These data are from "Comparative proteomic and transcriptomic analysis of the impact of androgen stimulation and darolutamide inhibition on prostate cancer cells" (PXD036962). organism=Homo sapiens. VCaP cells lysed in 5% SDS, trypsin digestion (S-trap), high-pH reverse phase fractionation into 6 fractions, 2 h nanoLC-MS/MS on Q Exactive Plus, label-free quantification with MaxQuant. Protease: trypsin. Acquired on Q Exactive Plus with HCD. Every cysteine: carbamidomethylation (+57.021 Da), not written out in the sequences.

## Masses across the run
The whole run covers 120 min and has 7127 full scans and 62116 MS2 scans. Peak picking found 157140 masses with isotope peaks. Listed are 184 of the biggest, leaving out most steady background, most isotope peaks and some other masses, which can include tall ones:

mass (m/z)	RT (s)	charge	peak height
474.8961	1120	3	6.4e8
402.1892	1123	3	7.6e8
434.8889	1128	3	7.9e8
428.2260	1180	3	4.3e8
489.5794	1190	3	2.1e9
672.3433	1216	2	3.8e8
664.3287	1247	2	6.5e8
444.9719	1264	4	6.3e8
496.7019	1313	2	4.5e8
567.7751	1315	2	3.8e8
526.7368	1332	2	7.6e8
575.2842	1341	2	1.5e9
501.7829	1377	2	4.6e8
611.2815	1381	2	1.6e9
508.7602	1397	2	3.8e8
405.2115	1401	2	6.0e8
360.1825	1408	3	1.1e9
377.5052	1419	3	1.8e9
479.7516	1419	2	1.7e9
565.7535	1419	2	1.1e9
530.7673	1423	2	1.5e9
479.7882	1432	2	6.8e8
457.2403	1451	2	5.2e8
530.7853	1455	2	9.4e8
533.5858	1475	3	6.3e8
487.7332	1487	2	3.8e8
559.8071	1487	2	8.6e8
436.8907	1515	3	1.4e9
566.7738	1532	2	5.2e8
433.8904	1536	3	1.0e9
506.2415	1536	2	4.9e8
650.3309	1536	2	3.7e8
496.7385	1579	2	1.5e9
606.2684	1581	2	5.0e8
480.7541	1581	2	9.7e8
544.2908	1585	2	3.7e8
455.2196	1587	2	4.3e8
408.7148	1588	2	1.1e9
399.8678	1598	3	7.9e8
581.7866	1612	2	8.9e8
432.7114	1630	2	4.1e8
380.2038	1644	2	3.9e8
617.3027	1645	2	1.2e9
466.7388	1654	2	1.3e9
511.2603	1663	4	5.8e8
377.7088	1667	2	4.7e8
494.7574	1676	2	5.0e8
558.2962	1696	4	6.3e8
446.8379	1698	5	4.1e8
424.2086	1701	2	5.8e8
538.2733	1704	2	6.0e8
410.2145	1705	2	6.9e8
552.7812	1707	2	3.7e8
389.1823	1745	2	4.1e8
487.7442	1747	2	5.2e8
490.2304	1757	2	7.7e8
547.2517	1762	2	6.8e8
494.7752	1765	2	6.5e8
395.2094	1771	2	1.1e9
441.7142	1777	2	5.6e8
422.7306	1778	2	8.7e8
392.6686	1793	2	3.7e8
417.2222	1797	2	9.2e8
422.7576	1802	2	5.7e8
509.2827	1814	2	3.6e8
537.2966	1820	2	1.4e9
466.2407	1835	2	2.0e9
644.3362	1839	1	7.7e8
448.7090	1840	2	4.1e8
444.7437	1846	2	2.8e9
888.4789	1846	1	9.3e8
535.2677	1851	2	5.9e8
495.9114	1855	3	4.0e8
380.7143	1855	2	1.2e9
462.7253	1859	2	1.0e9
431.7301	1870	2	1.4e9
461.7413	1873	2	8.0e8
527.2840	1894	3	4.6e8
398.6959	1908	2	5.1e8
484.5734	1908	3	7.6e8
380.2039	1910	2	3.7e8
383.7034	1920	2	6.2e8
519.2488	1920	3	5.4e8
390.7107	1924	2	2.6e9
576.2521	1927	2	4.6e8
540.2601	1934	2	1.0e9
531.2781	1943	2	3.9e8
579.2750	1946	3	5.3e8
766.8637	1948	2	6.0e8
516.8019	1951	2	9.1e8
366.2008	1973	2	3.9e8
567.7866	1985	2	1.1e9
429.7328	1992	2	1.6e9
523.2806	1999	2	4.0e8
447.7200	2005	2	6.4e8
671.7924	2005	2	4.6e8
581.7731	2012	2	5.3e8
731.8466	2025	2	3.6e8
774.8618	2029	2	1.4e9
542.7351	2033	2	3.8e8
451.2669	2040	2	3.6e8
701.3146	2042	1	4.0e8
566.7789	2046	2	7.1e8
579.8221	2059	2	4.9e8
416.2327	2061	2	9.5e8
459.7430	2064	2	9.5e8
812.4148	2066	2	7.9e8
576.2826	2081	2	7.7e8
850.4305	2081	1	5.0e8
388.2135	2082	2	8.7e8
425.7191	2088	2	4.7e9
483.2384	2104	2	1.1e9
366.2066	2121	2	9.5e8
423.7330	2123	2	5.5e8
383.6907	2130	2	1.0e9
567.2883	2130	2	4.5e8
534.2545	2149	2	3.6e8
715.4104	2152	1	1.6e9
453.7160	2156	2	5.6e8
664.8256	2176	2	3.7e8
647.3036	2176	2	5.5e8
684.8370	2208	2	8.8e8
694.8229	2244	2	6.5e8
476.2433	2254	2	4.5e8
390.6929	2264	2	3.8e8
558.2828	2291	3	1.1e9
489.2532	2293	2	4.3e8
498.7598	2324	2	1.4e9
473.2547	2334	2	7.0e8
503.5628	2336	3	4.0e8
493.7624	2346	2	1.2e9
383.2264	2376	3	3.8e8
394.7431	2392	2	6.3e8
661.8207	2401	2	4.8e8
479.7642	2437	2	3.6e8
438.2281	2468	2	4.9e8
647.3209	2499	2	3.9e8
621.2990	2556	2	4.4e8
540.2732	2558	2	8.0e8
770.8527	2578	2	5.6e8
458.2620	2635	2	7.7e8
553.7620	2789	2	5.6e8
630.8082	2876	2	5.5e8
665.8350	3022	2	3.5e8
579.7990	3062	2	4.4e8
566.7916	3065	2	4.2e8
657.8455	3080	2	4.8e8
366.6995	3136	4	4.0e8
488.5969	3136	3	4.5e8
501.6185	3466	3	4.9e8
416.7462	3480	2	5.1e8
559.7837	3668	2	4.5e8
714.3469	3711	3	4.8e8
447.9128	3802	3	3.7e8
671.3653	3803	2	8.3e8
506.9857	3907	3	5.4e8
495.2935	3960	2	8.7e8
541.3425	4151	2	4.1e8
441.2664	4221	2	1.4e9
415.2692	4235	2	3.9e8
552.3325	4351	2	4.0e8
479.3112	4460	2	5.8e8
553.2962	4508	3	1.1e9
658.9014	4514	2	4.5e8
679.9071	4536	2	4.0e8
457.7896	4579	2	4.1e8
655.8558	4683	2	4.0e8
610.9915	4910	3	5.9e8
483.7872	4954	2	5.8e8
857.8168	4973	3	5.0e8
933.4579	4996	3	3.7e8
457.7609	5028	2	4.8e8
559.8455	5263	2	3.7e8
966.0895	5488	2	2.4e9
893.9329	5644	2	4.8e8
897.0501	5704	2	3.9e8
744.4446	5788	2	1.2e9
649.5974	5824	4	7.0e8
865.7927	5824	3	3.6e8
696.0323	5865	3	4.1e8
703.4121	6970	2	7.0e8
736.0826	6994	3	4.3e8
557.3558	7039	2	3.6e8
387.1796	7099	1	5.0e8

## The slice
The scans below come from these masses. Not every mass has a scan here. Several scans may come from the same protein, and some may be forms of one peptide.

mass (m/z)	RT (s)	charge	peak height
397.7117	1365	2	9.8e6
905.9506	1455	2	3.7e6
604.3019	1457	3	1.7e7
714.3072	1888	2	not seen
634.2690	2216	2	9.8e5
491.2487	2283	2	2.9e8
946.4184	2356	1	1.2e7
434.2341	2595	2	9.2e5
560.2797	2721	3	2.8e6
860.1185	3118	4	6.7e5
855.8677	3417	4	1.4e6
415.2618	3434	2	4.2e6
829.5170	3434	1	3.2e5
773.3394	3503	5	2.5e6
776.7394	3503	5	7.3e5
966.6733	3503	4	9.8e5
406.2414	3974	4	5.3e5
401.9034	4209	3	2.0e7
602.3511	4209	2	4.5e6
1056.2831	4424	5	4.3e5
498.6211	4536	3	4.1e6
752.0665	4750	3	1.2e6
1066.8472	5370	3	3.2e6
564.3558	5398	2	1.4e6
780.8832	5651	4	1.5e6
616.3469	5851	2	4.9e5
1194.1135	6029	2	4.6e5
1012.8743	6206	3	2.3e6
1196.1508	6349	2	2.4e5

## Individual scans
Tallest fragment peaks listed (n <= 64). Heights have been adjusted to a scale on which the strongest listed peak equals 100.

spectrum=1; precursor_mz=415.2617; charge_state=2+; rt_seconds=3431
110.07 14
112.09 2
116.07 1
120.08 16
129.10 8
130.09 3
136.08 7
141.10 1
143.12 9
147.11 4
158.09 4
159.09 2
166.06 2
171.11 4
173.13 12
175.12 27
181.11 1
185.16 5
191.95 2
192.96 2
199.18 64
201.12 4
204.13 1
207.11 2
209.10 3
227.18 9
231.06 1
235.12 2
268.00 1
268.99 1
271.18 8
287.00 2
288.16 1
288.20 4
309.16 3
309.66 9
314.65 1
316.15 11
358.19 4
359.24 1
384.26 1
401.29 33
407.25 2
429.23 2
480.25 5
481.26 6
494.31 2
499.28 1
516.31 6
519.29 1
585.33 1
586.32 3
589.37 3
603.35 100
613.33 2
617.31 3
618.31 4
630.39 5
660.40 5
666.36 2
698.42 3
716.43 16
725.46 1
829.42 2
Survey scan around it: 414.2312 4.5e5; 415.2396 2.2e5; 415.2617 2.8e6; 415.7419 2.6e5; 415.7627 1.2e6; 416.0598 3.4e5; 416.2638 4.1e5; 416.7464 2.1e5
Assignments: {"175.12": "y1 +R", "288.20": "y2 +I", "401.29": "y3 +I", "516.31": "y4 +D", "603.35": "y5 +S", "716.43": "y6 +I", "227.18": "b2 +LI", "429.23": "b4 +SD", "158.09": "y1-NH3", "271.18": "y2-NH3", "384.26": "y3-NH3", "499.28": "y4-NH3", "585.33": "y5-H2O", "586.32": "y5-NH3", "698.42": "y6-H2O", "199.18": "a2", "173.13": "int. IS-CO", "201.12": "int. IS", "316.15": "int. ISD", "112.09": "R-NH3 immonium"}
ID: LISDIIR
How sure: 0.95
Source protein: Glycerol-3-phosphate dehydrogenase 1-like protein (GPD1L, Q8N335) (or a close relative)

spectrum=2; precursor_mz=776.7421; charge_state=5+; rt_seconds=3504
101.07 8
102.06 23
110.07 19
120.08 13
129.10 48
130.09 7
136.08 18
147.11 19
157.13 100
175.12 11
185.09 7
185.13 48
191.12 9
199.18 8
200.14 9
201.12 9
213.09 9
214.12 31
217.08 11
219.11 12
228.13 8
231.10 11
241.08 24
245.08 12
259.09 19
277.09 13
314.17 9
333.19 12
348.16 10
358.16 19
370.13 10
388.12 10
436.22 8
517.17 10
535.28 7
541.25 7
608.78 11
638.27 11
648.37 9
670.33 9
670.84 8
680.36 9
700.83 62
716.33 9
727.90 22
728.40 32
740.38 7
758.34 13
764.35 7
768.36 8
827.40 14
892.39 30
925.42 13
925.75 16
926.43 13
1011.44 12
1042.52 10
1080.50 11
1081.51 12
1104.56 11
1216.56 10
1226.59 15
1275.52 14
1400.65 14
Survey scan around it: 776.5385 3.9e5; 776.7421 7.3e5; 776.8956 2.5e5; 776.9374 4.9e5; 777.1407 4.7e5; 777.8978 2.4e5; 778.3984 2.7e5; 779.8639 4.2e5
Assignments: {"147.11": "y1 +K", "333.19": "y2 +W", "1216.56": "y9", "608.78": "y9++", "1400.65": "y11 +PS", "700.83": "y11++", "758.34": "y12++ +D", "892.39": "y22+++", "925.42": "y23+++ +V", "185.13": "b2 +AL", "314.17": "b3 +E", "129.10": "y1-H2O", "130.09": "y1-NH3", "716.33": "y5-NH3", "157.13": "a2", "101.07": "Q immonium", "102.06": "E immonium", "110.07": "H immonium"}
ID: ALEEEEM(+15.99)EQVGQAEHLEEEHDPSPEEQDREWK with an M+1 precursor
How sure: 0.85
Source protein: Golgi integral membrane protein 4 (GOLIM4, O00461)

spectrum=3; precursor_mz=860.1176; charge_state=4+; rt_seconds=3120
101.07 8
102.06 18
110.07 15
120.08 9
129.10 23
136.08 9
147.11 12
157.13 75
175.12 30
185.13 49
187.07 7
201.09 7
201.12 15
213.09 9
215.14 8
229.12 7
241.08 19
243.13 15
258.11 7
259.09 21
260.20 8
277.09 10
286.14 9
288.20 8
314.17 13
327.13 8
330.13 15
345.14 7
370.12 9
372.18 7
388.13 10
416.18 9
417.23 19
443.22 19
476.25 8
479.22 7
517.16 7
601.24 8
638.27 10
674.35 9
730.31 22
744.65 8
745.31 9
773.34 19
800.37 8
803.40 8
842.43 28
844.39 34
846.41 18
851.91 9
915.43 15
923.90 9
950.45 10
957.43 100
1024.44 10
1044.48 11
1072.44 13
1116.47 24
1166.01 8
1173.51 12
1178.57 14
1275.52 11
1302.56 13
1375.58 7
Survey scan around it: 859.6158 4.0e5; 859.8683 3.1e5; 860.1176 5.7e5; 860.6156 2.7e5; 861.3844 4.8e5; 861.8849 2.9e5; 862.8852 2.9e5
Assignments: {"175.12": "y1 +R", "773.34": "y6", "957.43": "y8 +PS", "479.22": "y8++", "923.90": "y15++", "1116.47": "y19++", "744.65": "y19+++", "1166.01": "y20++ +V", "185.13": "b2 +AL", "314.17": "b3 +E", "443.22": "b4 +E", "157.13": "a2", "201.09": "int. AE", "213.09": "int. DP", "215.14": "int. LE-CO", "241.08": "int. EE-H2O", "243.13": "int. LE", "258.11": "int. EQ", "259.09": "int. EE", "277.09": "int. EM(+15.99)", "372.18": "int. LEE", "101.07": "Q immonium", "102.06": "E immonium", "110.07": "H immonium"}
ID: ALEEEEM(+15.99)EQVGQAEHLEEEHDPSPEEQDR with an M+2 precursor
How sure: 0.90
Source protein: Golgi integral membrane protein 4 (GOLIM4, O00461)

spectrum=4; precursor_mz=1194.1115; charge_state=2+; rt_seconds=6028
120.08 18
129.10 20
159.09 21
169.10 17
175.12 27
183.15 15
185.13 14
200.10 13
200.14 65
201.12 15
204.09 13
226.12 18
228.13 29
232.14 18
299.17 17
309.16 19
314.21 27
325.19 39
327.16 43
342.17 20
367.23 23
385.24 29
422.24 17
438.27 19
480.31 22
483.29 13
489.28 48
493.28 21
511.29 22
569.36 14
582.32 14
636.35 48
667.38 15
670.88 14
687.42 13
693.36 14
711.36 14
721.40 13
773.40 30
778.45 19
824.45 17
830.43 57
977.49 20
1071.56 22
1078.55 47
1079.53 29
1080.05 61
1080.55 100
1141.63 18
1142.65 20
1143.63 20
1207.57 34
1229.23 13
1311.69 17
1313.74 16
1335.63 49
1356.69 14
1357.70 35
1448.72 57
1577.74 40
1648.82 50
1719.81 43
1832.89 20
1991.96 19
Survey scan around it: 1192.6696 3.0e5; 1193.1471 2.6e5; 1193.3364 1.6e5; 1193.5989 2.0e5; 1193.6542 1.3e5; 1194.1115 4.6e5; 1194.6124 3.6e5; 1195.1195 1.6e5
Assignments: {"175.12": "y1 +R", "232.14": "y2 +G", "489.28": "y5 +GSL", "636.35": "y6 +F", "773.40": "y7 +H", "830.43": "y8 +G", "977.49": "y9 +F", "1078.55": "y10 +T", "1207.57": "y11 +E", "1335.63": "y12 +Q", "1448.72": "y13 +L", "1577.74": "y14 +Q(+0.98)", "1648.82": "y15 +A", "1080.05": "y21++", "228.13": "b2 +NL", "325.19": "b3 +P", "667.38": "b7", "1071.56": "y21-NH3++", "721.40": "b8-NH3", "200.14": "a2", "169.10": "int. PA", "185.13": "int. LA", "201.12": "int. SL", "226.12": "int. PAG", "327.16": "int. PAGT", "511.29": "int. PAGTLA", "120.08": "F immonium", "1080.55": "y21++ 13C"}
ID: NLPAGTLAAQ(+0.98)LQETFGHFGSLGR with an M+1 precursor
How sure: 0.90
Source protein: Probable RNA-binding protein 19 (RBM19, Q9Y4C8)

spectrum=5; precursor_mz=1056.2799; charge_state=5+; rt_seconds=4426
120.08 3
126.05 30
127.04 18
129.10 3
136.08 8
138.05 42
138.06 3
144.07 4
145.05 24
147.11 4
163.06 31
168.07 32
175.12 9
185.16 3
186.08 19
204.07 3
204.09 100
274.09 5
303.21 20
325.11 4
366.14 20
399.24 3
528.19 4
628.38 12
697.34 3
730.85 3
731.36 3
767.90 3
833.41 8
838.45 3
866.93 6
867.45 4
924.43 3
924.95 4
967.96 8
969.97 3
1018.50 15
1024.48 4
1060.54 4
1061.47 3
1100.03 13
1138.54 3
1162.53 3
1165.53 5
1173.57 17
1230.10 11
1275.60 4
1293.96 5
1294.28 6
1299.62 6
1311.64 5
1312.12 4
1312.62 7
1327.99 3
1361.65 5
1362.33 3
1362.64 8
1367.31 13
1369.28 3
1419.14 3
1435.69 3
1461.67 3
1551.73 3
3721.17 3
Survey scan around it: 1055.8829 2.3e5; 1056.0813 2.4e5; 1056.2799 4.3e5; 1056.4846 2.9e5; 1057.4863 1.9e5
Assignments: {"175.12": "y1 +R", "303.21": "y2 +K", "628.38": "y5 +PID", "866.93": "y15++", "967.96": "y17++ +SD", "1018.50": "y18++ +T", "1100.03": "y19++ +Y", "1173.57": "y20++ +F", "1230.10": "y21++ +I", "1311.64": "y22++ +Y", "399.24": "b3 +RLE", "833.41": "b7", "1060.54": "b9 +LN", "1461.67": "b25++", "138.05": "HexNAc fragment oxonium", "144.07": "HexNAc fragment oxonium", "168.07": "HexNAc-2H2O oxonium", "186.08": "HexNAc-H2O oxonium", "204.09": "HexNAc oxonium", "366.14": "HexHexNAc oxonium", "528.19": "Hex2HexNAc oxonium", "1299.62": "Y0+++", "1367.31": "Y1+++", "120.08": "F immonium", "136.08": "Y immonium"}
ID: RLEFTGELN(+1378.48)NTYIFYTSDNGYHTGQFSLPIDKR with an M+2 precursor
How sure: 0.90
Source protein: N-acetylglucosamine-6-sulfatase (GNS, P15586)

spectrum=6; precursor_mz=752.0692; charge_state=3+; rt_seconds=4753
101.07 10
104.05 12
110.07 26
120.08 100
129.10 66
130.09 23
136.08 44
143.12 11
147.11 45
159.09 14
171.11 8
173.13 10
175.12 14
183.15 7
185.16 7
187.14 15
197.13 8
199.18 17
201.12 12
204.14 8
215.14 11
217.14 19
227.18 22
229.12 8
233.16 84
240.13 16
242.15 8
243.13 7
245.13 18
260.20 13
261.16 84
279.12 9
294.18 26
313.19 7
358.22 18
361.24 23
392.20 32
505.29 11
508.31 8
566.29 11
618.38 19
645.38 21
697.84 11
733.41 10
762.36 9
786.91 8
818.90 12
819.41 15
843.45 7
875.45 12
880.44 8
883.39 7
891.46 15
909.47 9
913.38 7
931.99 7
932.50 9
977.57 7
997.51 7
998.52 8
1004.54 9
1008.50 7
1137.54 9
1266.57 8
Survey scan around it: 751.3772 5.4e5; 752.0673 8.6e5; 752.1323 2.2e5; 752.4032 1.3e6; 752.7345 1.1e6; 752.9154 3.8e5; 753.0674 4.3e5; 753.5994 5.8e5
Assignments: {"147.11": "y1 +K", "260.20": "y2 +L", "361.24": "y3 +T", "618.38": "y6 +GTV", "733.41": "y7 +D", "880.44": "y8 +M(+15.99)", "1008.50": "y9 +Q", "1137.54": "y10 +E", "1266.57": "y11 +E", "697.84": "y12++ +K", "762.36": "y13++ +E", "875.45": "y15++ +LL", "931.99": "y16++ +L", "997.51": "y17++ +M", "261.16": "b2 +LF", "392.20": "b3 +M", "505.29": "b4 +L", "818.90": "b13++", "129.10": "y1-H2O", "130.09": "y1-NH3", "843.45": "y15-CH4SO++", "233.16": "a2", "173.13": "int. TV-CO", "187.14": "int. TL-CO", "197.13": "int. TL-H2O", "199.18": "int. LL-CO", "201.12": "int. TV", "215.14": "int. TL", "217.14": "int. ML-CO", "227.18": "int. LL", "243.13": "int. LE", "245.13": "int. ML", "279.12": "int. FM", "358.22": "int. MLL", "101.07": "Q immonium", "104.05": "M immonium", "120.08": "F immonium", "819.41": "b13++ 13C", "932.50": "y16++ 13C"}
ID: LFMLLLEKEEQM(+15.99)DGTVTLK
How sure: 0.90
Source protein: DNA damage-binding protein 1 (DDB1, Q16531)

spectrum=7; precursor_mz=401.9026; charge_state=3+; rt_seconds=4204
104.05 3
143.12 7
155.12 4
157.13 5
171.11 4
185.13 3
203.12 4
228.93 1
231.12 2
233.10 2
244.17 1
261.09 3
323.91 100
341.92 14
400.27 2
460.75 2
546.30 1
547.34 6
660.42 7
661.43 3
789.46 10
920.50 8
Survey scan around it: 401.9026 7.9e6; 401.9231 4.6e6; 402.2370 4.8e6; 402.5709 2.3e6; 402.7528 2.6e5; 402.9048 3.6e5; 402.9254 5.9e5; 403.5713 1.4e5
Assignments: {"244.17": "y2 +PK", "400.27": "y3 +R", "547.34": "y4 +F", "660.42": "y5 +L", "789.46": "y6 +E", "920.50": "y7 +M", "460.75": "y7++", "185.13": "b2 +IA", "157.13": "a2", "546.30": "int. ELFR", "104.05": "M immonium"}
ID: IAVMELFRPK
How sure: 0.99
Source protein: DNA damage-binding protein 1 (DDB1, Q16531)

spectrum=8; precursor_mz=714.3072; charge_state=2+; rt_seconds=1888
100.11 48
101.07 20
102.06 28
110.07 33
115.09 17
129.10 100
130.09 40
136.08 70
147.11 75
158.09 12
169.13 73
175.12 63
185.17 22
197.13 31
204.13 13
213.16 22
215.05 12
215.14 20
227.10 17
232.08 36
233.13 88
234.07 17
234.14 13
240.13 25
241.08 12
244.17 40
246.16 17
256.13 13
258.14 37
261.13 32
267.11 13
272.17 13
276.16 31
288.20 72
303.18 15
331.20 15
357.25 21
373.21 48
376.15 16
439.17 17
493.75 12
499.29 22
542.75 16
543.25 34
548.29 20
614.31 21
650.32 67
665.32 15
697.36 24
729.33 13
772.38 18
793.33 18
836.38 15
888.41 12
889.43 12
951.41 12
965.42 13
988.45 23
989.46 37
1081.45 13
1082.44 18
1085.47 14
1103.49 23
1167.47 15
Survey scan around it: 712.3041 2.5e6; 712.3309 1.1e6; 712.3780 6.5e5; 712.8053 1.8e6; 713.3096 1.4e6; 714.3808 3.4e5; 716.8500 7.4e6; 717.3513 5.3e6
Assignments: {"147.11": "y1 +K", "276.16": "y2 +E", "665.32": "y5 +EM(+15.99)I", "836.38": "y7 +GN", "951.41": "y8 +D", "1167.47": "y10 +DT", "261.13": "b2 +M(+15.99)L", "376.15": "b3 +D", "129.10": "y1-H2O", "130.09": "y1-NH3", "258.14": "y2-H2O", "772.38": "y7-CH4SO", "1103.49": "y10-CH4SO", "197.13": "b2-CH4SO", "233.13": "a2", "102.06": "E immonium"}
ID: M(+15.99)LDTDGNEM(+15.99)IEK
How sure: 0.99
Source protein: Calcium uptake protein 2, mitochondrial (MICU2, Q8IYU8)

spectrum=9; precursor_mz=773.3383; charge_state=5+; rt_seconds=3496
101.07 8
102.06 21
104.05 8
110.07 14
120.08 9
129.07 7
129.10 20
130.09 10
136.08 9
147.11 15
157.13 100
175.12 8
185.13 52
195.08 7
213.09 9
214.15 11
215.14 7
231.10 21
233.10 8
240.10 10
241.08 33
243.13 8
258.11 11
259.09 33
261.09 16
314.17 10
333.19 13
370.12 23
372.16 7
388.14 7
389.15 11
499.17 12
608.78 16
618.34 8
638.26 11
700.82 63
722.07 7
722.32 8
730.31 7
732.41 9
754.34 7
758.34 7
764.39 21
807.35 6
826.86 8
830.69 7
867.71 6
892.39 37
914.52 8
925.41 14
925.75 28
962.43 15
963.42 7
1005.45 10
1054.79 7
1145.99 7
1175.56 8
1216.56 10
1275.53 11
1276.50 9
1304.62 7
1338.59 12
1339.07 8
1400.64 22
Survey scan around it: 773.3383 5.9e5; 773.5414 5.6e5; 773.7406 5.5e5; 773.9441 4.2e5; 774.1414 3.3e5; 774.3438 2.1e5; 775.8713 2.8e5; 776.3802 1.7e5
Assignments: {"147.11": "y1 +K", "333.19": "y2 +W", "618.34": "y4 +RE", "1216.56": "y9", "608.78": "y9++", "1400.64": "y11 +PS", "700.82": "y11++", "758.34": "y12++ +D", "826.86": "y13++ +H", "830.69": "y20+++", "892.39": "y22+++ +GQ", "925.41": "y23+++ +V", "1054.79": "y26+++ +MEQ", "185.13": "b2 +AL", "314.17": "b3 +E", "129.10": "y1-H2O", "130.09": "y1-NH3", "157.13": "a2", "213.09": "int. DP", "215.14": "int. LE-CO", "231.10": "int. EE-CO", "233.10": "int. EM-CO", "240.10": "int. EQ-H2O", "241.08": "int. EE-H2O", "243.13": "int. LE", "258.11": "int. EQ", "259.09": "int. EE", "261.09": "int. EM", "370.12": "int. EEE-H2O", "388.14": "int. EEE", "389.15": "int. MEQ", "101.07": "Q immonium", "102.06": "E immonium", "104.05": "M immonium", "110.07": "H immonium", "925.75": "y23+++ 13C"}
ID: ALEEEEMEQVGQAEHLEEEHDPSPEEQDREWK
How sure: 0.90
Source protein: Golgi integral membrane protein 4 (GOLIM4, O00461)

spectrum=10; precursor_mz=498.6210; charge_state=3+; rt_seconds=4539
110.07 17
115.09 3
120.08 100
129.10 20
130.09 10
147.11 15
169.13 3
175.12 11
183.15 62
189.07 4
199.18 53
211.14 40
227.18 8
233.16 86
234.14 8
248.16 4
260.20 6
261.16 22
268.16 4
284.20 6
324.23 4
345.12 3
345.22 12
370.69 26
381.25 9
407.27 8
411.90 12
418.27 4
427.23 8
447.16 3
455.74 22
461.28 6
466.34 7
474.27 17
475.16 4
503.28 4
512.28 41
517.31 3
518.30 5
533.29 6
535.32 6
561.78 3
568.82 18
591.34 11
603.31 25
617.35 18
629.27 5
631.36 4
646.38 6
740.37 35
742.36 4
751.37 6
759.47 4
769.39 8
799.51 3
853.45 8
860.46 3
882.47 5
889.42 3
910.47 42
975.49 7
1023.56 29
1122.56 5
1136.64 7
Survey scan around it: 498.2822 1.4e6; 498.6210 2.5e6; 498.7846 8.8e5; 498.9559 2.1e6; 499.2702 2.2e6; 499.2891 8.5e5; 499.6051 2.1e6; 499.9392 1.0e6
Assignments: {"175.12": "y1 +R", "345.22": "y3 +GL", "474.27": "y4 +E", "603.31": "y5 +E", "740.37": "y6 +H", "370.69": "y6++", "853.45": "y7 +L", "427.23": "y7++", "910.47": "y8 +G", "455.74": "y8++", "1023.56": "y9 +L", "512.28": "y9++", "1136.64": "y10 +L", "568.82": "y10++", "617.35": "y11++ +P", "411.90": "y11+++", "261.16": "b2 +IF", "503.28": "y9-H2O++", "233.16": "a2", "183.15": "int. PL-CO", "199.18": "int. LL-CO", "211.14": "int. PL", "227.18": "int. LL", "284.20": "int. LLG", "324.23": "int. PLL", "381.25": "int. PLLG", "110.07": "H immonium", "120.08": "F immonium"}
ID: IFPLLGLHEEGLR
How sure: 0.99
Source protein: Conserved oligomeric Golgi complex subunit 4 (COG4, Q9H9E3)
Likely interfering peptide: IFLFDTQHFISK [z=3] - y1 147.11, y2 234.14, y5 631.36, y7 860.46, y8 975.49, y9 1122.56

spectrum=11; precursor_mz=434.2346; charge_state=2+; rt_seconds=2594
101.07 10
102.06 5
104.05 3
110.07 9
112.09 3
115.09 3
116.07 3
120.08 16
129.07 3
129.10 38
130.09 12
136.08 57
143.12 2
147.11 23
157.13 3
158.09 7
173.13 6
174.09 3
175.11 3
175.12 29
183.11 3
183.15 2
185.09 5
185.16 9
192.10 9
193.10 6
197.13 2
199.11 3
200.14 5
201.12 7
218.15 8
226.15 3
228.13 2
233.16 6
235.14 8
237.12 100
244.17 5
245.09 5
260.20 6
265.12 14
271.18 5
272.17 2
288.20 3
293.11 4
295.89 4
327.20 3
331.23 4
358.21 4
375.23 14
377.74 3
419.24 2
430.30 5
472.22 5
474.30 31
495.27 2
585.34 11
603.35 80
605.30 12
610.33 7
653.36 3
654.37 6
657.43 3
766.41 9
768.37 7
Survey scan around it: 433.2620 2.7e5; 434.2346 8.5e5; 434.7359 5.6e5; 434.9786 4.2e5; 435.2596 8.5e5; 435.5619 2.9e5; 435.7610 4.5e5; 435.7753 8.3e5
Assignments: {"175.12": "y1 +R", "288.20": "y2 +L", "375.23": "y3 +S", "474.30": "y4 +V", "603.35": "y5 +E", "766.41": "y6 +Y", "265.12": "b2 +TY", "158.09": "y1-NH3", "271.18": "y2-NH3", "585.34": "y5-H2O", "237.12": "a2", "173.13": "int. SL-CO", "183.11": "int. SL-H2O", "201.12": "int. SL", "293.11": "int. YE", "102.06": "E immonium", "112.09": "R-NH3 immonium", "136.08": "Y immonium"}
ID: TYEVSLR
How sure: 0.99
Source protein: DNA damage-binding protein 1 (DDB1, Q16531)

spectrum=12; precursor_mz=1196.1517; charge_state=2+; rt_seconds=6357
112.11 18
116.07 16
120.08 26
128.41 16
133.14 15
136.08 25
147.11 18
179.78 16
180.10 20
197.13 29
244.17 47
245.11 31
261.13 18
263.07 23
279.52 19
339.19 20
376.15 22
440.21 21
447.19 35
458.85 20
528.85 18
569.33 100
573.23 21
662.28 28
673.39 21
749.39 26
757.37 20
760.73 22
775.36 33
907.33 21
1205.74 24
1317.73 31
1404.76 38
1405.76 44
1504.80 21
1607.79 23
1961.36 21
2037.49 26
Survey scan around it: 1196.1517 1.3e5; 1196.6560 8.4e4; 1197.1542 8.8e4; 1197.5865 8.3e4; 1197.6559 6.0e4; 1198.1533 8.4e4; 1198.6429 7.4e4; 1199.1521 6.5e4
Assignments: {"147.11": "y1 +K", "244.17": "y2 +P", "569.33": "y5 +PDI", "1317.73": "y11", "1404.76": "y12 +S", "261.13": "b2 +IM(+15.99)", "376.15": "b3 +D", "447.19": "b4 +A", "662.28": "b6 +TN", "775.36": "b7 +I", "197.13": "b2-CH4SO", "757.37": "b7-H2O", "263.07": "int. M(+15.99)D", "440.21": "int. YLY", "136.08": "Y immonium", "1405.76": "y12 13C"}
ID: IM(+15.99)DATNILVSPLVYLYPDIPK
How sure: 0.99
Source protein: Signal transducer and activator of transcription 3 (STAT3, P40763)

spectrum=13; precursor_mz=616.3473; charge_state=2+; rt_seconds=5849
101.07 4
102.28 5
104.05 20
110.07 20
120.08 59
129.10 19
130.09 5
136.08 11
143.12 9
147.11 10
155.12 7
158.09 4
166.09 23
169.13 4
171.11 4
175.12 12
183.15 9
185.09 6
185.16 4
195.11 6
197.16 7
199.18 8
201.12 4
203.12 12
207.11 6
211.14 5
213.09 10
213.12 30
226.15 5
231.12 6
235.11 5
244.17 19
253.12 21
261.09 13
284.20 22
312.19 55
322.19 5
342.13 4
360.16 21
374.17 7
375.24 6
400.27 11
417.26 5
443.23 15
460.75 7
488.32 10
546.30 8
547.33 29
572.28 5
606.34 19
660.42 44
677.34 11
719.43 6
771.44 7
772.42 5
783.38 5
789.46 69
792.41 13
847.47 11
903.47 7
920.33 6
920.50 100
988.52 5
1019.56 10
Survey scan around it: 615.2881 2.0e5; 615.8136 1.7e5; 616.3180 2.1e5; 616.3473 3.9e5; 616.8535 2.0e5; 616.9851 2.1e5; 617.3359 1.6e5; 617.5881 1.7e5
Against scan 7, this peptide measures about 27.99 Da heavier. Recurring here: scan 7's y2, y3, y4, y5, y6, y7 and y7++. Shifted by that mass: that scan's b2 to 213.12.
Assignments: {"147.11": "y1 +K", "244.17": "y2 +P", "400.27": "y3 +R", "547.33": "y4 +F", "660.42": "y5 +L", "789.46": "y6 +E", "920.50": "y7 +M", "460.75": "y7++", "1019.56": "y8 +V", "213.12": "b2 +(+27.99)-IA", "312.19": "b3 +V", "443.23": "b4 +M", "572.28": "b5 +E", "988.52": "b8 +LFR", "129.10": "y1-H2O", "130.09": "y1-NH3", "226.15": "y2-H2O", "771.44": "y6-H2O", "903.47": "y7-NH3", "195.11": "b2-H2O", "284.20": "a3", "143.12": "int. AV-CO", "171.11": "int. AV", "203.12": "int. VM-CO", "231.12": "int. VM", "261.09": "int. ME", "360.16": "int. VME", "374.17": "int. MEL", "417.26": "int. LFR", "546.30": "int. ELFR", "104.05": "M immonium", "120.08": "F immonium"}
ID: (+27.99)-IAVMELFRPK
How sure: 0.90
Source protein: DNA damage-binding protein 1 (DDB1, Q16531)

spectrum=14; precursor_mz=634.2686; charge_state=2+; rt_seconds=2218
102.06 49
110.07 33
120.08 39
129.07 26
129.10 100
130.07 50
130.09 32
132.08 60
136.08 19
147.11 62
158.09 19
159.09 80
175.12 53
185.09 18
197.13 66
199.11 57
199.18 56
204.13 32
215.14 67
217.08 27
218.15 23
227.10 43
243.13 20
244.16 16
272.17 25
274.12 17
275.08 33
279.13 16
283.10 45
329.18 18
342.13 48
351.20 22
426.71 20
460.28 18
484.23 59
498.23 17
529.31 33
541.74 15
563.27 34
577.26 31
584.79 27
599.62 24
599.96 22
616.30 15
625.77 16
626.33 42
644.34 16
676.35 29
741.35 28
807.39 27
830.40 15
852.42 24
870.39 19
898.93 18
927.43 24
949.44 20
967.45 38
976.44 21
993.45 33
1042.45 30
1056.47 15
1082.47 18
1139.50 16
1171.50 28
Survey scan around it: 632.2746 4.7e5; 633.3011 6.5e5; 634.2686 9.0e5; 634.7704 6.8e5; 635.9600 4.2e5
Assignments: {"147.11": "y1 +K", "218.15": "y2 +A", "460.28": "y4 +IE", "676.35": "y6 +SE", "807.39": "y7 +M", "993.45": "y9 +GE", "275.08": "b2 +NC", "129.10": "y1-H2O", "130.09": "y1-NH3", "329.18": "y3-H2O", "976.44": "y9-NH3", "102.06": "E immonium"}
ID: NCGEMSEIEAK
How sure: 0.90
Source protein: Talin-2 (TLN2, Q9Y4G6)

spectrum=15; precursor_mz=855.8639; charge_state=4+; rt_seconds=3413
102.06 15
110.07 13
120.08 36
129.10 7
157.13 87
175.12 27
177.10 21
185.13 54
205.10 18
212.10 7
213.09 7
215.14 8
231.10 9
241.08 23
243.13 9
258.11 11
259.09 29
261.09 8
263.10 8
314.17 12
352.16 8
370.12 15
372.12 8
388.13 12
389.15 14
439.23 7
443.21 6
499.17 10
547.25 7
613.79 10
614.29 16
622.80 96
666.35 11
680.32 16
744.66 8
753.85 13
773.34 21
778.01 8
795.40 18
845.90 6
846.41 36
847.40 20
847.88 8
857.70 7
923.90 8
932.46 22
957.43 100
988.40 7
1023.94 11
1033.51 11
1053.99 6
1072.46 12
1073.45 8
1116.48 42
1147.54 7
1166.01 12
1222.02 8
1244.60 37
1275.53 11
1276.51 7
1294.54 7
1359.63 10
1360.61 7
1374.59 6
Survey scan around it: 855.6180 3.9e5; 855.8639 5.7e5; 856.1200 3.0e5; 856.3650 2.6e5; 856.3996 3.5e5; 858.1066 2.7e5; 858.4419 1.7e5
Assignments: {"175.12": "y1 +R", "547.25": "y4 +EQD", "773.34": "y6 +PE", "957.43": "y8 +PS", "1072.46": "y9 +D", "923.90": "y15++", "1023.94": "y17++ +AE", "1116.48": "y19++ +GQ", "744.66": "y19+++", "1166.01": "y20++ +V", "185.13": "b2 +AL", "314.17": "b3 +E", "443.21": "b4 +E", "157.13": "a2", "370.12": "int. EEE-H2O", "388.13": "int. EEE", "389.15": "int. MEQ", "102.06": "E immonium", "110.07": "H immonium"}
ID: ALEEEEMEQVGQAEHLEEEHDPSPEEQDR with an M+1 precursor
How sure: 0.60
Could also be: ALEEEEMEQ(+0.98)VGQAEHLEEEHDPSPEEQDR 0.25
Either deamidation, or the instrument picked a heavier isotope.
Source protein: Golgi integral membrane protein 4 (GOLIM4, O00461)

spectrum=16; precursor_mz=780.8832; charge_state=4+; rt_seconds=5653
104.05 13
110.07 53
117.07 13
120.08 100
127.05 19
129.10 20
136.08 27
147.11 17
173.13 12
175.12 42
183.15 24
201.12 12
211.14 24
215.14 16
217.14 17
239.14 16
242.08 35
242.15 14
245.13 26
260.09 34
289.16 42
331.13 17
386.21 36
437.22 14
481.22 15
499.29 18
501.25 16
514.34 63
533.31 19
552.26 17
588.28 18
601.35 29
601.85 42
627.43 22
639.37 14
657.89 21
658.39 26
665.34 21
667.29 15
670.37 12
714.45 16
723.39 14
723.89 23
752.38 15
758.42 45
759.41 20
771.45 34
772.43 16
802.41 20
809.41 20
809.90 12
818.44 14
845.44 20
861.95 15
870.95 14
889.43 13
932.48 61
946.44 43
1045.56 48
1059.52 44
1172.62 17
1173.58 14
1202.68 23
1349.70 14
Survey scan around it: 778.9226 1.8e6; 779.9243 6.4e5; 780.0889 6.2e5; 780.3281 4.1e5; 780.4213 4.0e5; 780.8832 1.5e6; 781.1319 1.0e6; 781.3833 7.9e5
Assignments: {"175.12": "y1 +R", "289.16": "y2 +N", "501.25": "y4 +PD", "588.28": "y5 +S", "889.43": "y8 +MGL", "946.44": "y9 +G", "1059.52": "y10 +I", "1172.62": "y11 +I", "752.38": "y14++ +HGH", "260.09": "b3 +GSD", "331.13": "b4 +A", "127.05": "b2-H2O", "242.08": "b3-H2O", "117.07": "a2", "437.22": "int. ALDH", "104.05": "M immonium", "110.07": "H immonium", "120.08": "F immonium"}
ID: GSDAFFDALDHVIDIHGHIIGMGLSPDNR with an M+1 precursor
How sure: 0.90
Source protein: F-box/WD repeat-containing protein 5 (FBXW5, Q969U6)

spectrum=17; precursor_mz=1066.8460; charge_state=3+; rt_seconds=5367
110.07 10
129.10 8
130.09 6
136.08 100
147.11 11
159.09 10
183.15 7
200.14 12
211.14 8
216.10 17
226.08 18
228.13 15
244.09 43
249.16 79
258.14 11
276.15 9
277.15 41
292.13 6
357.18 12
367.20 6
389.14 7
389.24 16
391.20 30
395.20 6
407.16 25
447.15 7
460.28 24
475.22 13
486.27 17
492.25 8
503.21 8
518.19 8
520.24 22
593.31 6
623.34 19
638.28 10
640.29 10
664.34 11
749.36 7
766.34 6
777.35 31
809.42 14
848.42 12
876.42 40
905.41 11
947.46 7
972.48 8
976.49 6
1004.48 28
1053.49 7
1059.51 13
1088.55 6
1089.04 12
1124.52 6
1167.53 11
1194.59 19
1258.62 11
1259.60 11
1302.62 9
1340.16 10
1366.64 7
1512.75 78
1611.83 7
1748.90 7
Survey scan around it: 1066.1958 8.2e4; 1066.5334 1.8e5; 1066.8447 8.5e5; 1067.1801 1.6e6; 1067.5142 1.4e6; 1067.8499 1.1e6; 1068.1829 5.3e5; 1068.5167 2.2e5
Assignments: {"147.11": "y1 +K", "276.15": "y2 +E", "389.24": "y3 +L", "460.28": "y4 +A", "623.34": "y5 +Y", "809.42": "y6 +W", "972.48": "y7 +Y", "1059.51": "y8 +S", "1302.62": "y10 +GW", "1512.75": "y12 +PL", "1611.83": "y13 +V", "1748.90": "y14 +H", "1088.55": "y19++", "1194.59": "y21++ +PD", "1258.62": "y23++ +GA", "1340.16": "y24++ +Y", "277.15": "b2 +YL", "391.20": "b3 +N", "520.24": "b4 +E", "129.10": "y1-H2O", "130.09": "y1-NH3", "258.14": "y2-H2O", "503.21": "b4-NH3", "249.16": "a2", "492.25": "a4", "183.15": "int. PL-CO", "200.14": "int. LN-CO", "211.14": "int. PL", "216.10": "int. NE-CO", "226.08": "int. NE-H2O", "228.13": "int. LN", "244.09": "int. NE", "292.13": "int. YGA", "357.18": "int. LNE", "389.14": "int. NEY-H2O", "407.16": "int. NEY", "110.07": "H immonium", "136.08": "Y immonium", "159.09": "W immonium", "1089.04": "y19++ 13C"}
ID: YLNEYGAPDAGGLEHVPLGWSYWYALEK
How sure: 0.99
Source protein: N-acetylglucosamine-6-sulfatase (GNS, P15586)

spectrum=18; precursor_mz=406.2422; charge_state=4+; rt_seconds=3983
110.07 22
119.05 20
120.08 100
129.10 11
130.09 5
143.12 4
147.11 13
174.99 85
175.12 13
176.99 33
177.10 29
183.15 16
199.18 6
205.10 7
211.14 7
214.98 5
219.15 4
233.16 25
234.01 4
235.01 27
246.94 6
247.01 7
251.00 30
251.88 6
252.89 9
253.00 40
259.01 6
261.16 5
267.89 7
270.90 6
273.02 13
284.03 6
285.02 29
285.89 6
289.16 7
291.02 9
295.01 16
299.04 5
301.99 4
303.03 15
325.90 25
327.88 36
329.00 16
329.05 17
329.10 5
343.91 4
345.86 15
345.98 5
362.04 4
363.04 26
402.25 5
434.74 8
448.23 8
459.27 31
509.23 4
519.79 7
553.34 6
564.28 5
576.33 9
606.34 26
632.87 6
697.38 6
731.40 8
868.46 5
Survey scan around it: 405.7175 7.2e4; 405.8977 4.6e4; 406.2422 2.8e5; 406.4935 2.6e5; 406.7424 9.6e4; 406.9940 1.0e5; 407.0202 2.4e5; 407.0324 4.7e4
Relative to scan 10, the neutral mass is about 128.10 Da heavier. The peaks in common include scan 10's b2. Moved by the same mass, divided by the ion's charge: scan 10's y5 to 731.40 (y6 here), y6 to 868.46 (y7 here), y6++ to 434.74 (y7++ here), y8++ to 519.79 (y9++ here), y9++ to 576.33 (y10++ here).
Assignments: {"147.11": "y1 +K", "731.40": "y6", "868.46": "y7 +H", "434.74": "y7++", "519.79": "y9++ +GL", "576.33": "y10++ +L", "632.87": "y11++ +L", "261.16": "b2 +IF", "129.10": "y1-H2O", "130.09": "y1-NH3", "233.16": "a2", "509.23": "int. LHEE", "110.07": "H immonium", "120.08": "F immonium"}
ID: IFPLLGLHEEGLRK
How sure: 0.99
Source protein: Conserved oligomeric Golgi complex subunit 4 (COG4, Q9H9E3)

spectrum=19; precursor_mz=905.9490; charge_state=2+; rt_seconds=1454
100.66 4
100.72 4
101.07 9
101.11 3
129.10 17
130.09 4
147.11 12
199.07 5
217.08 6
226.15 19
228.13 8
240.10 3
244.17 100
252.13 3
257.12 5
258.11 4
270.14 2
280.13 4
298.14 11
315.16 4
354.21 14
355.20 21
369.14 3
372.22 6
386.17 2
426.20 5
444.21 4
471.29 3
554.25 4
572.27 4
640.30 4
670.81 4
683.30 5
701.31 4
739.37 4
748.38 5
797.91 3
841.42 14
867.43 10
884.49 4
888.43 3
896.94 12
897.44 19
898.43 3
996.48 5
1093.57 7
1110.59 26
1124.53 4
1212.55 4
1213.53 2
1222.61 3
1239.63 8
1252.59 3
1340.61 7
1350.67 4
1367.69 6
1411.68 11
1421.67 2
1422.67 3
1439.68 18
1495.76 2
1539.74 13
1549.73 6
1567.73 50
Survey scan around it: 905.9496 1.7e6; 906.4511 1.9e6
Assignments: {"147.11": "y1 +K", "244.17": "y2 +P", "372.22": "y3 +Q", "471.29": "y4 +V", "884.49": "y7 +REQ", "1110.59": "y9 +PE", "1239.63": "y10 +E", "1367.69": "y11 +Q", "748.38": "y12++ +Q", "797.91": "y13++ +V", "841.42": "y14++ +S", "217.08": "b2 +ES", "444.21": "b4 +VQ", "572.27": "b5 +Q", "701.31": "b6 +E", "1212.55": "b10", "1340.61": "b11 +Q", "670.81": "b11++", "1439.68": "b12 +V", "1567.73": "b13 +Q", "129.10": "y1-H2O", "130.09": "y1-NH3", "226.15": "y2-H2O", "354.21": "y3-H2O", "355.20": "y3-NH3", "1093.57": "y9-NH3", "1222.61": "y10-NH3", "1350.67": "y11-NH3", "739.37": "y12-H2O++", "199.07": "b2-H2O", "298.14": "b3-H2O", "426.20": "b4-H2O", "554.25": "b5-H2O", "683.30": "b6-H2O", "1421.67": "b12-H2O", "1549.73": "b13-H2O", "1411.68": "a12", "1539.74": "a13", "896.94": "p-H2O++", "897.44": "p-NH3++", "228.13": "int. VQ", "240.10": "int. QE-H2O", "257.12": "int. QQ", "258.11": "int. QE", "315.16": "int. SVQ", "386.17": "int. QQE", "640.30": "int. PEREQ", "101.07": "Q immonium", "101.11": "K immonium", "1422.67": "b12-H2O 13C"}
ID: ESVQQEPEREQVQPK
How sure: 0.99
Source protein: Ubiquitin-conjugating enzyme E2 E2 (UBE2E2, Q96LR5)

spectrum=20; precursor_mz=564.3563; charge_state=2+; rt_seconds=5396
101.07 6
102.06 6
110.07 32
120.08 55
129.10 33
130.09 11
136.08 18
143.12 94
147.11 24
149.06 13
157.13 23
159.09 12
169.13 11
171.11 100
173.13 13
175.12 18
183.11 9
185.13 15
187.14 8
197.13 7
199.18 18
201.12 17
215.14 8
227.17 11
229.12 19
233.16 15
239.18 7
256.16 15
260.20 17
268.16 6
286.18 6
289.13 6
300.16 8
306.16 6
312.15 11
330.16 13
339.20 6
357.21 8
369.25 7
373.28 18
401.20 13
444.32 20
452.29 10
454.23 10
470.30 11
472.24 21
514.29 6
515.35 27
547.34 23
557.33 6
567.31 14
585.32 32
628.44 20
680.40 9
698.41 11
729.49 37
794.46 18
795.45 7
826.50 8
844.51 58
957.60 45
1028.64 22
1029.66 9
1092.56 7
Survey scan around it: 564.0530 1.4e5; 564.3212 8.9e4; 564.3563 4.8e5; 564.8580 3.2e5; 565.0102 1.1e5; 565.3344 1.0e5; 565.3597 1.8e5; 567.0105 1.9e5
Assignments: {"147.11": "y1 +K", "260.20": "y2 +L", "373.28": "y3 +L", "444.32": "y4 +A", "515.35": "y5 +A", "628.44": "y6 +L", "729.49": "y7 +T", "844.51": "y8 +D", "957.60": "y9 +L", "1028.64": "y10 +A", "171.11": "b2 +VA", "129.10": "y1-H2O", "130.09": "y1-NH3", "826.50": "y8-H2O", "470.30": "y9-H2O++", "143.12": "a2", "157.13": "int. AL-CO", "185.13": "int. AL", "187.14": "int. TL-CO", "197.13": "int. TL-H2O", "199.18": "int. LL-CO", "201.12": "int. LD-CO", "215.14": "int. TL", "227.17": "int. LL", "229.12": "int. LD", "256.16": "int. LAA", "268.16": "int. TLA-H2O", "286.18": "int. TLA", "300.16": "int. ALD", "312.15": "int. LDT-H2O", "330.16": "int. LDT", "357.21": "int. TLAA", "369.25": "int. LAAL", "401.20": "int. ALDT"}
ID: VALDTLAALLK
How sure: 0.99
Source protein: Cytosolic carboxypeptidase 1 (AGTPBP1, Q9UPW5)

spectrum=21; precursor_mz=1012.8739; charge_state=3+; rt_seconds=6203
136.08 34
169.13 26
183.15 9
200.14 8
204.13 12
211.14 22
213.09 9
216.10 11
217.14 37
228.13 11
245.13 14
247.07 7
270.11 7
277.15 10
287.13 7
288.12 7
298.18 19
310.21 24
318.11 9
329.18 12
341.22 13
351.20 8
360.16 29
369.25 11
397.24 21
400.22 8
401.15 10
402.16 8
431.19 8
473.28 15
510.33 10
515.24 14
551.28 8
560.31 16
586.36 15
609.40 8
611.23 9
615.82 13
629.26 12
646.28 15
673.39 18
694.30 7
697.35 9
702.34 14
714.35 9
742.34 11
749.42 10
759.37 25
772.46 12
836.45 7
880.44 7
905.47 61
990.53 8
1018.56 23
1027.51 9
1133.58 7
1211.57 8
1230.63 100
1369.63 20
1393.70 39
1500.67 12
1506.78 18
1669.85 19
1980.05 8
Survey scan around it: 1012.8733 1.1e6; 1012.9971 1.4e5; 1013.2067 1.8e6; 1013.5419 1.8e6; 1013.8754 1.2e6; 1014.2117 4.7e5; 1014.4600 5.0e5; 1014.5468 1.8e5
Assignments: {"204.13": "y2 +GK", "351.20": "y3 +F", "551.28": "y5 +EA", "905.47": "y8 +PKE", "1018.56": "y9 +I", "1133.58": "y10 +D", "1230.63": "y11 +P", "615.82": "y11++", "1393.70": "y12 +Y", "697.35": "y12++", "1506.78": "y13 +L", "1669.85": "y14 +Y", "245.13": "b2 +IM", "360.16": "b3 +D", "431.19": "b4 +A", "646.28": "b6 +TN", "759.37": "b7 +I", "629.26": "b6-NH3", "742.34": "b7-NH3", "217.14": "a2", "183.15": "int. PL-CO", "200.14": "int. NI-CO", "211.14": "int. PL", "213.09": "int. PD", "216.10": "int. TN", "228.13": "int. NI", "247.07": "int. MD", "270.11": "int. DAT-H2O", "277.15": "int. YL", "287.13": "int. ATN", "288.12": "int. DAT", "298.18": "int. SPL", "310.21": "int. PLV", "318.11": "int. MDA", "329.18": "int. TNI", "341.22": "int. NIL", "397.24": "int. LVSP", "400.22": "int. ATNI", "402.16": "int. DATN", "473.28": "int. PLVY", "586.36": "int. PLVYL", "702.34": "int. PKEEAF", "749.42": "int. PLVYLY", "136.08": "Y immonium"}
ID: IMDATNILVSPLVYLYPDIPKEEAFGK
How sure: 0.99
Source protein: Signal transducer and activator of transcription 3 (STAT3, P40763)

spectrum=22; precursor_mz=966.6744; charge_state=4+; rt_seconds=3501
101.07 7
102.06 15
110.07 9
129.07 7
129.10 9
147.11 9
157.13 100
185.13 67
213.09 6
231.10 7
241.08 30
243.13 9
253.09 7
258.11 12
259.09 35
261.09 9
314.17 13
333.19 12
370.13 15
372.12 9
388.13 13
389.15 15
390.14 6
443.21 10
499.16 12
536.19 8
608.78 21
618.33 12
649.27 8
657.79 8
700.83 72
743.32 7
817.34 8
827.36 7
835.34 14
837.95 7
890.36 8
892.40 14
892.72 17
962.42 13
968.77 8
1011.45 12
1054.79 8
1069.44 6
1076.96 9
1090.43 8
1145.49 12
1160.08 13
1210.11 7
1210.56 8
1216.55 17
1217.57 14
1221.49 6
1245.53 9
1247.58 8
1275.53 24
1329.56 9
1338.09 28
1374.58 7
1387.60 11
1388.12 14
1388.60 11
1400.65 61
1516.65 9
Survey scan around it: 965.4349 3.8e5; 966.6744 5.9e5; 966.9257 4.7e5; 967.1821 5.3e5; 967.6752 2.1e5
Assignments: {"147.11": "y1 +K", "333.19": "y2 +W", "618.33": "y4 +RE", "1216.55": "y9", "608.78": "y9++", "1400.65": "y11 +PS", "700.83": "y11++", "1076.96": "y17++", "1145.49": "y18++ +H", "1338.09": "y22++", "892.40": "y22+++", "1387.60": "y23++ +V", "1054.79": "y26+++ +MEQ", "185.13": "b2 +AL", "314.17": "b3 +E", "443.21": "b4 +E", "1245.53": "b11", "129.10": "y1-H2O", "1011.45": "y16-H2O++", "1329.56": "y22-NH3++", "157.13": "a2", "213.09": "int. DP", "231.10": "int. EE-CO", "241.08": "int. EE-H2O", "243.13": "int. LE", "253.09": "int. HD", "258.11": "int. EQ", "259.09": "int. EE", "261.09": "int. EM", "370.13": "int. EEE-H2O", "388.13": "int. EEE", "389.15": "int. MEQ", "101.07": "Q immonium", "102.06": "E immonium", "110.07": "H immonium"}
ID: ALEEEEMEQVGQAEHLEEEHDPSPEEQDREWK with an M+1 precursor
How sure: 0.60
Could also be: ALEEEEMEQ(+0.98)VGQAEHLEEEHDPSPEEQDREWK 0.25
Either deamidation, or the instrument picked a heavier isotope.
Source protein: Golgi integral membrane protein 4 (GOLIM4, O00461)

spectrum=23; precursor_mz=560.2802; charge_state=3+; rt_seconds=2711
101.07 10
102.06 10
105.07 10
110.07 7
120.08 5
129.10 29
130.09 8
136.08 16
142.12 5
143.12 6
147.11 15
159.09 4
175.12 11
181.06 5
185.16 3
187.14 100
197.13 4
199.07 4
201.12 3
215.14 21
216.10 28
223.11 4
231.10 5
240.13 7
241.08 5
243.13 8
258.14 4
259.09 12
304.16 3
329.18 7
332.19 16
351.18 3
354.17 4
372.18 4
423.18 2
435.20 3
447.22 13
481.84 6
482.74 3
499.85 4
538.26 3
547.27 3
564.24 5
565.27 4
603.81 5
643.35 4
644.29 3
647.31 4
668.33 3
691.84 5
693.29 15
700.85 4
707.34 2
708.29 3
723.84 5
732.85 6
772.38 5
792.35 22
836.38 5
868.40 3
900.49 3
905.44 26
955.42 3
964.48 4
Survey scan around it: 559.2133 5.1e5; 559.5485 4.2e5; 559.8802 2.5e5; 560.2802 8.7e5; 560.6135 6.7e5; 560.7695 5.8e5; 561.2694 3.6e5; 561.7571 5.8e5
Assignments: {"147.11": "y1 +K", "332.19": "y3 +GQ", "447.22": "y4 +N(+0.98)", "707.34": "y6 +M(+15.99)L", "836.38": "y7 +E", "964.48": "y8 +K", "482.74": "y8++", "547.27": "y9++ +E", "603.81": "y10++ +L", "668.33": "y11++ +E", "732.85": "y12++ +E", "215.14": "b2 +TI", "129.10": "y1-H2O", "130.09": "y1-NH3", "258.14": "y2-NH3", "772.38": "y7-CH4SO", "538.26": "y9-H2O++", "700.85": "y12-CH4SO++", "723.84": "y12-H2O++", "197.13": "b2-H2O", "187.14": "a2", "354.17": "int. IEE-H2O", "372.18": "int. IEE", "101.07": "Q immonium", "102.06": "E immonium"}
ID: TIEELEKEM(+15.99)LN(+0.98)GQK
How sure: 0.99
Source protein: Glycerol-3-phosphate dehydrogenase 1-like protein (GPD1L, Q8N335)

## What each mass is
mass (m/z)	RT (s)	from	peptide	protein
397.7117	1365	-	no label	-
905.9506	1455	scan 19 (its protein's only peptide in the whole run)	ESVQQEPEREQVQPK	UBE2E2 (rests on one peptide)
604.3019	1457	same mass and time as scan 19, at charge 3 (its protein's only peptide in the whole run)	ESVQQEPEREQVQPK	UBE2E2 (rests on one peptide)
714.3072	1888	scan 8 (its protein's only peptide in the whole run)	M(+15.99)LDTDGNEM(+15.99)IEK	MICU2 (rests on one peptide)
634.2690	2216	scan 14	NCGEMSEIEAK	TLN2
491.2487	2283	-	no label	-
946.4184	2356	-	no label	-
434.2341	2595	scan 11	TYEVSLR	DDB1
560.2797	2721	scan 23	TIEELEKEM(+15.99)LN(+0.98)GQK	GPD1L
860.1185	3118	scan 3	ALEEEEM(+15.99)EQVGQAEHLEEEHDPSPEEQDR with an M+2 precursor	GOLIM4
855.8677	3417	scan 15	ALEEEEMEQVGQAEHLEEEHDPSPEEQDR with an M+1 precursor (uncertain)	GOLIM4
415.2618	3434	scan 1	LISDIIR	GPD1L (or a close relative)
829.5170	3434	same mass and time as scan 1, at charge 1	LISDIIR	GPD1L (or a close relative)
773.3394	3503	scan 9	ALEEEEMEQVGQAEHLEEEHDPSPEEQDREWK	GOLIM4
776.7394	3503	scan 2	ALEEEEM(+15.99)EQVGQAEHLEEEHDPSPEEQDREWK with an M+1 precursor	GOLIM4
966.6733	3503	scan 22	ALEEEEMEQVGQAEHLEEEHDPSPEEQDREWK with an M+1 precursor (uncertain)	GOLIM4
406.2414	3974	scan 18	IFPLLGLHEEGLRK	COG4
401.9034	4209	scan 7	IAVMELFRPK	DDB1
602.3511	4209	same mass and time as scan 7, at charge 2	IAVMELFRPK	DDB1
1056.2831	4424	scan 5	RLEFTGELN(+1378.48)NTYIFYTSDNGYHTGQFSLPIDKR with an M+2 precursor	GNS
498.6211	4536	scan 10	IFPLLGLHEEGLR	COG4
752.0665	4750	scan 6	LFMLLLEKEEQM(+15.99)DGTVTLK	DDB1
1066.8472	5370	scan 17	YLNEYGAPDAGGLEHVPLGWSYWYALEK	GNS
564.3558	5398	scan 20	VALDTLAALLK	AGTPBP1
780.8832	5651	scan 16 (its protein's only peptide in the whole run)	GSDAFFDALDHVIDIHGHIIGMGLSPDNR with an M+1 precursor	FBXW5 (rests on one peptide)
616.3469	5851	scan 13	(+27.99)-IAVMELFRPK	DDB1
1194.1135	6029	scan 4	NLPAGTLAAQ(+0.98)LQETFGHFGSLGR with an M+1 precursor	RBM19
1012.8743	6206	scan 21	IMDATNILVSPLVYLYPDIPKEEAFGK	STAT3
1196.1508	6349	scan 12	IM(+15.99)DATNILVSPLVYLYPDIPK	STAT3

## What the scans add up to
- Scans 1 and 23: 2 peptides of Glycerol-3-phosphate dehydrogenase 1-like protein (GPD1L, Q8N335). These scans cover residues 133-139 and 285-298 of its 351 residues. 1 of the peptides could also come from a close relative.
- Scans 2, 3, 9, 15 and 22: 2 peptides of Golgi integral membrane protein 4 (GOLIM4, O00461). These scans cover residues 342-373 of its 696 residues.
- Scans 5 and 17: 2 peptides of N-acetylglucosamine-6-sulfatase (GNS, P15586). These scans cover residues 150-177 and 309-341 of its 552 residues.
- Scans 6, 7, 11 and 13: 3 peptides of DNA damage-binding protein 1 (DDB1, Q16531). These scans cover residues 61-70, 192-198 and 280-298 of its 1140 residues.
- Scans 10 and 18: 2 peptides of Conserved oligomeric Golgi complex subunit 4 (COG4, Q9H9E3). These scans cover residues 221-234 of its 785 residues.
- Scans 12 and 21: 2 peptides of Signal transducer and activator of transcription 3 (STAT3, P40763). These scans cover residues 659-685 of its 770 residues.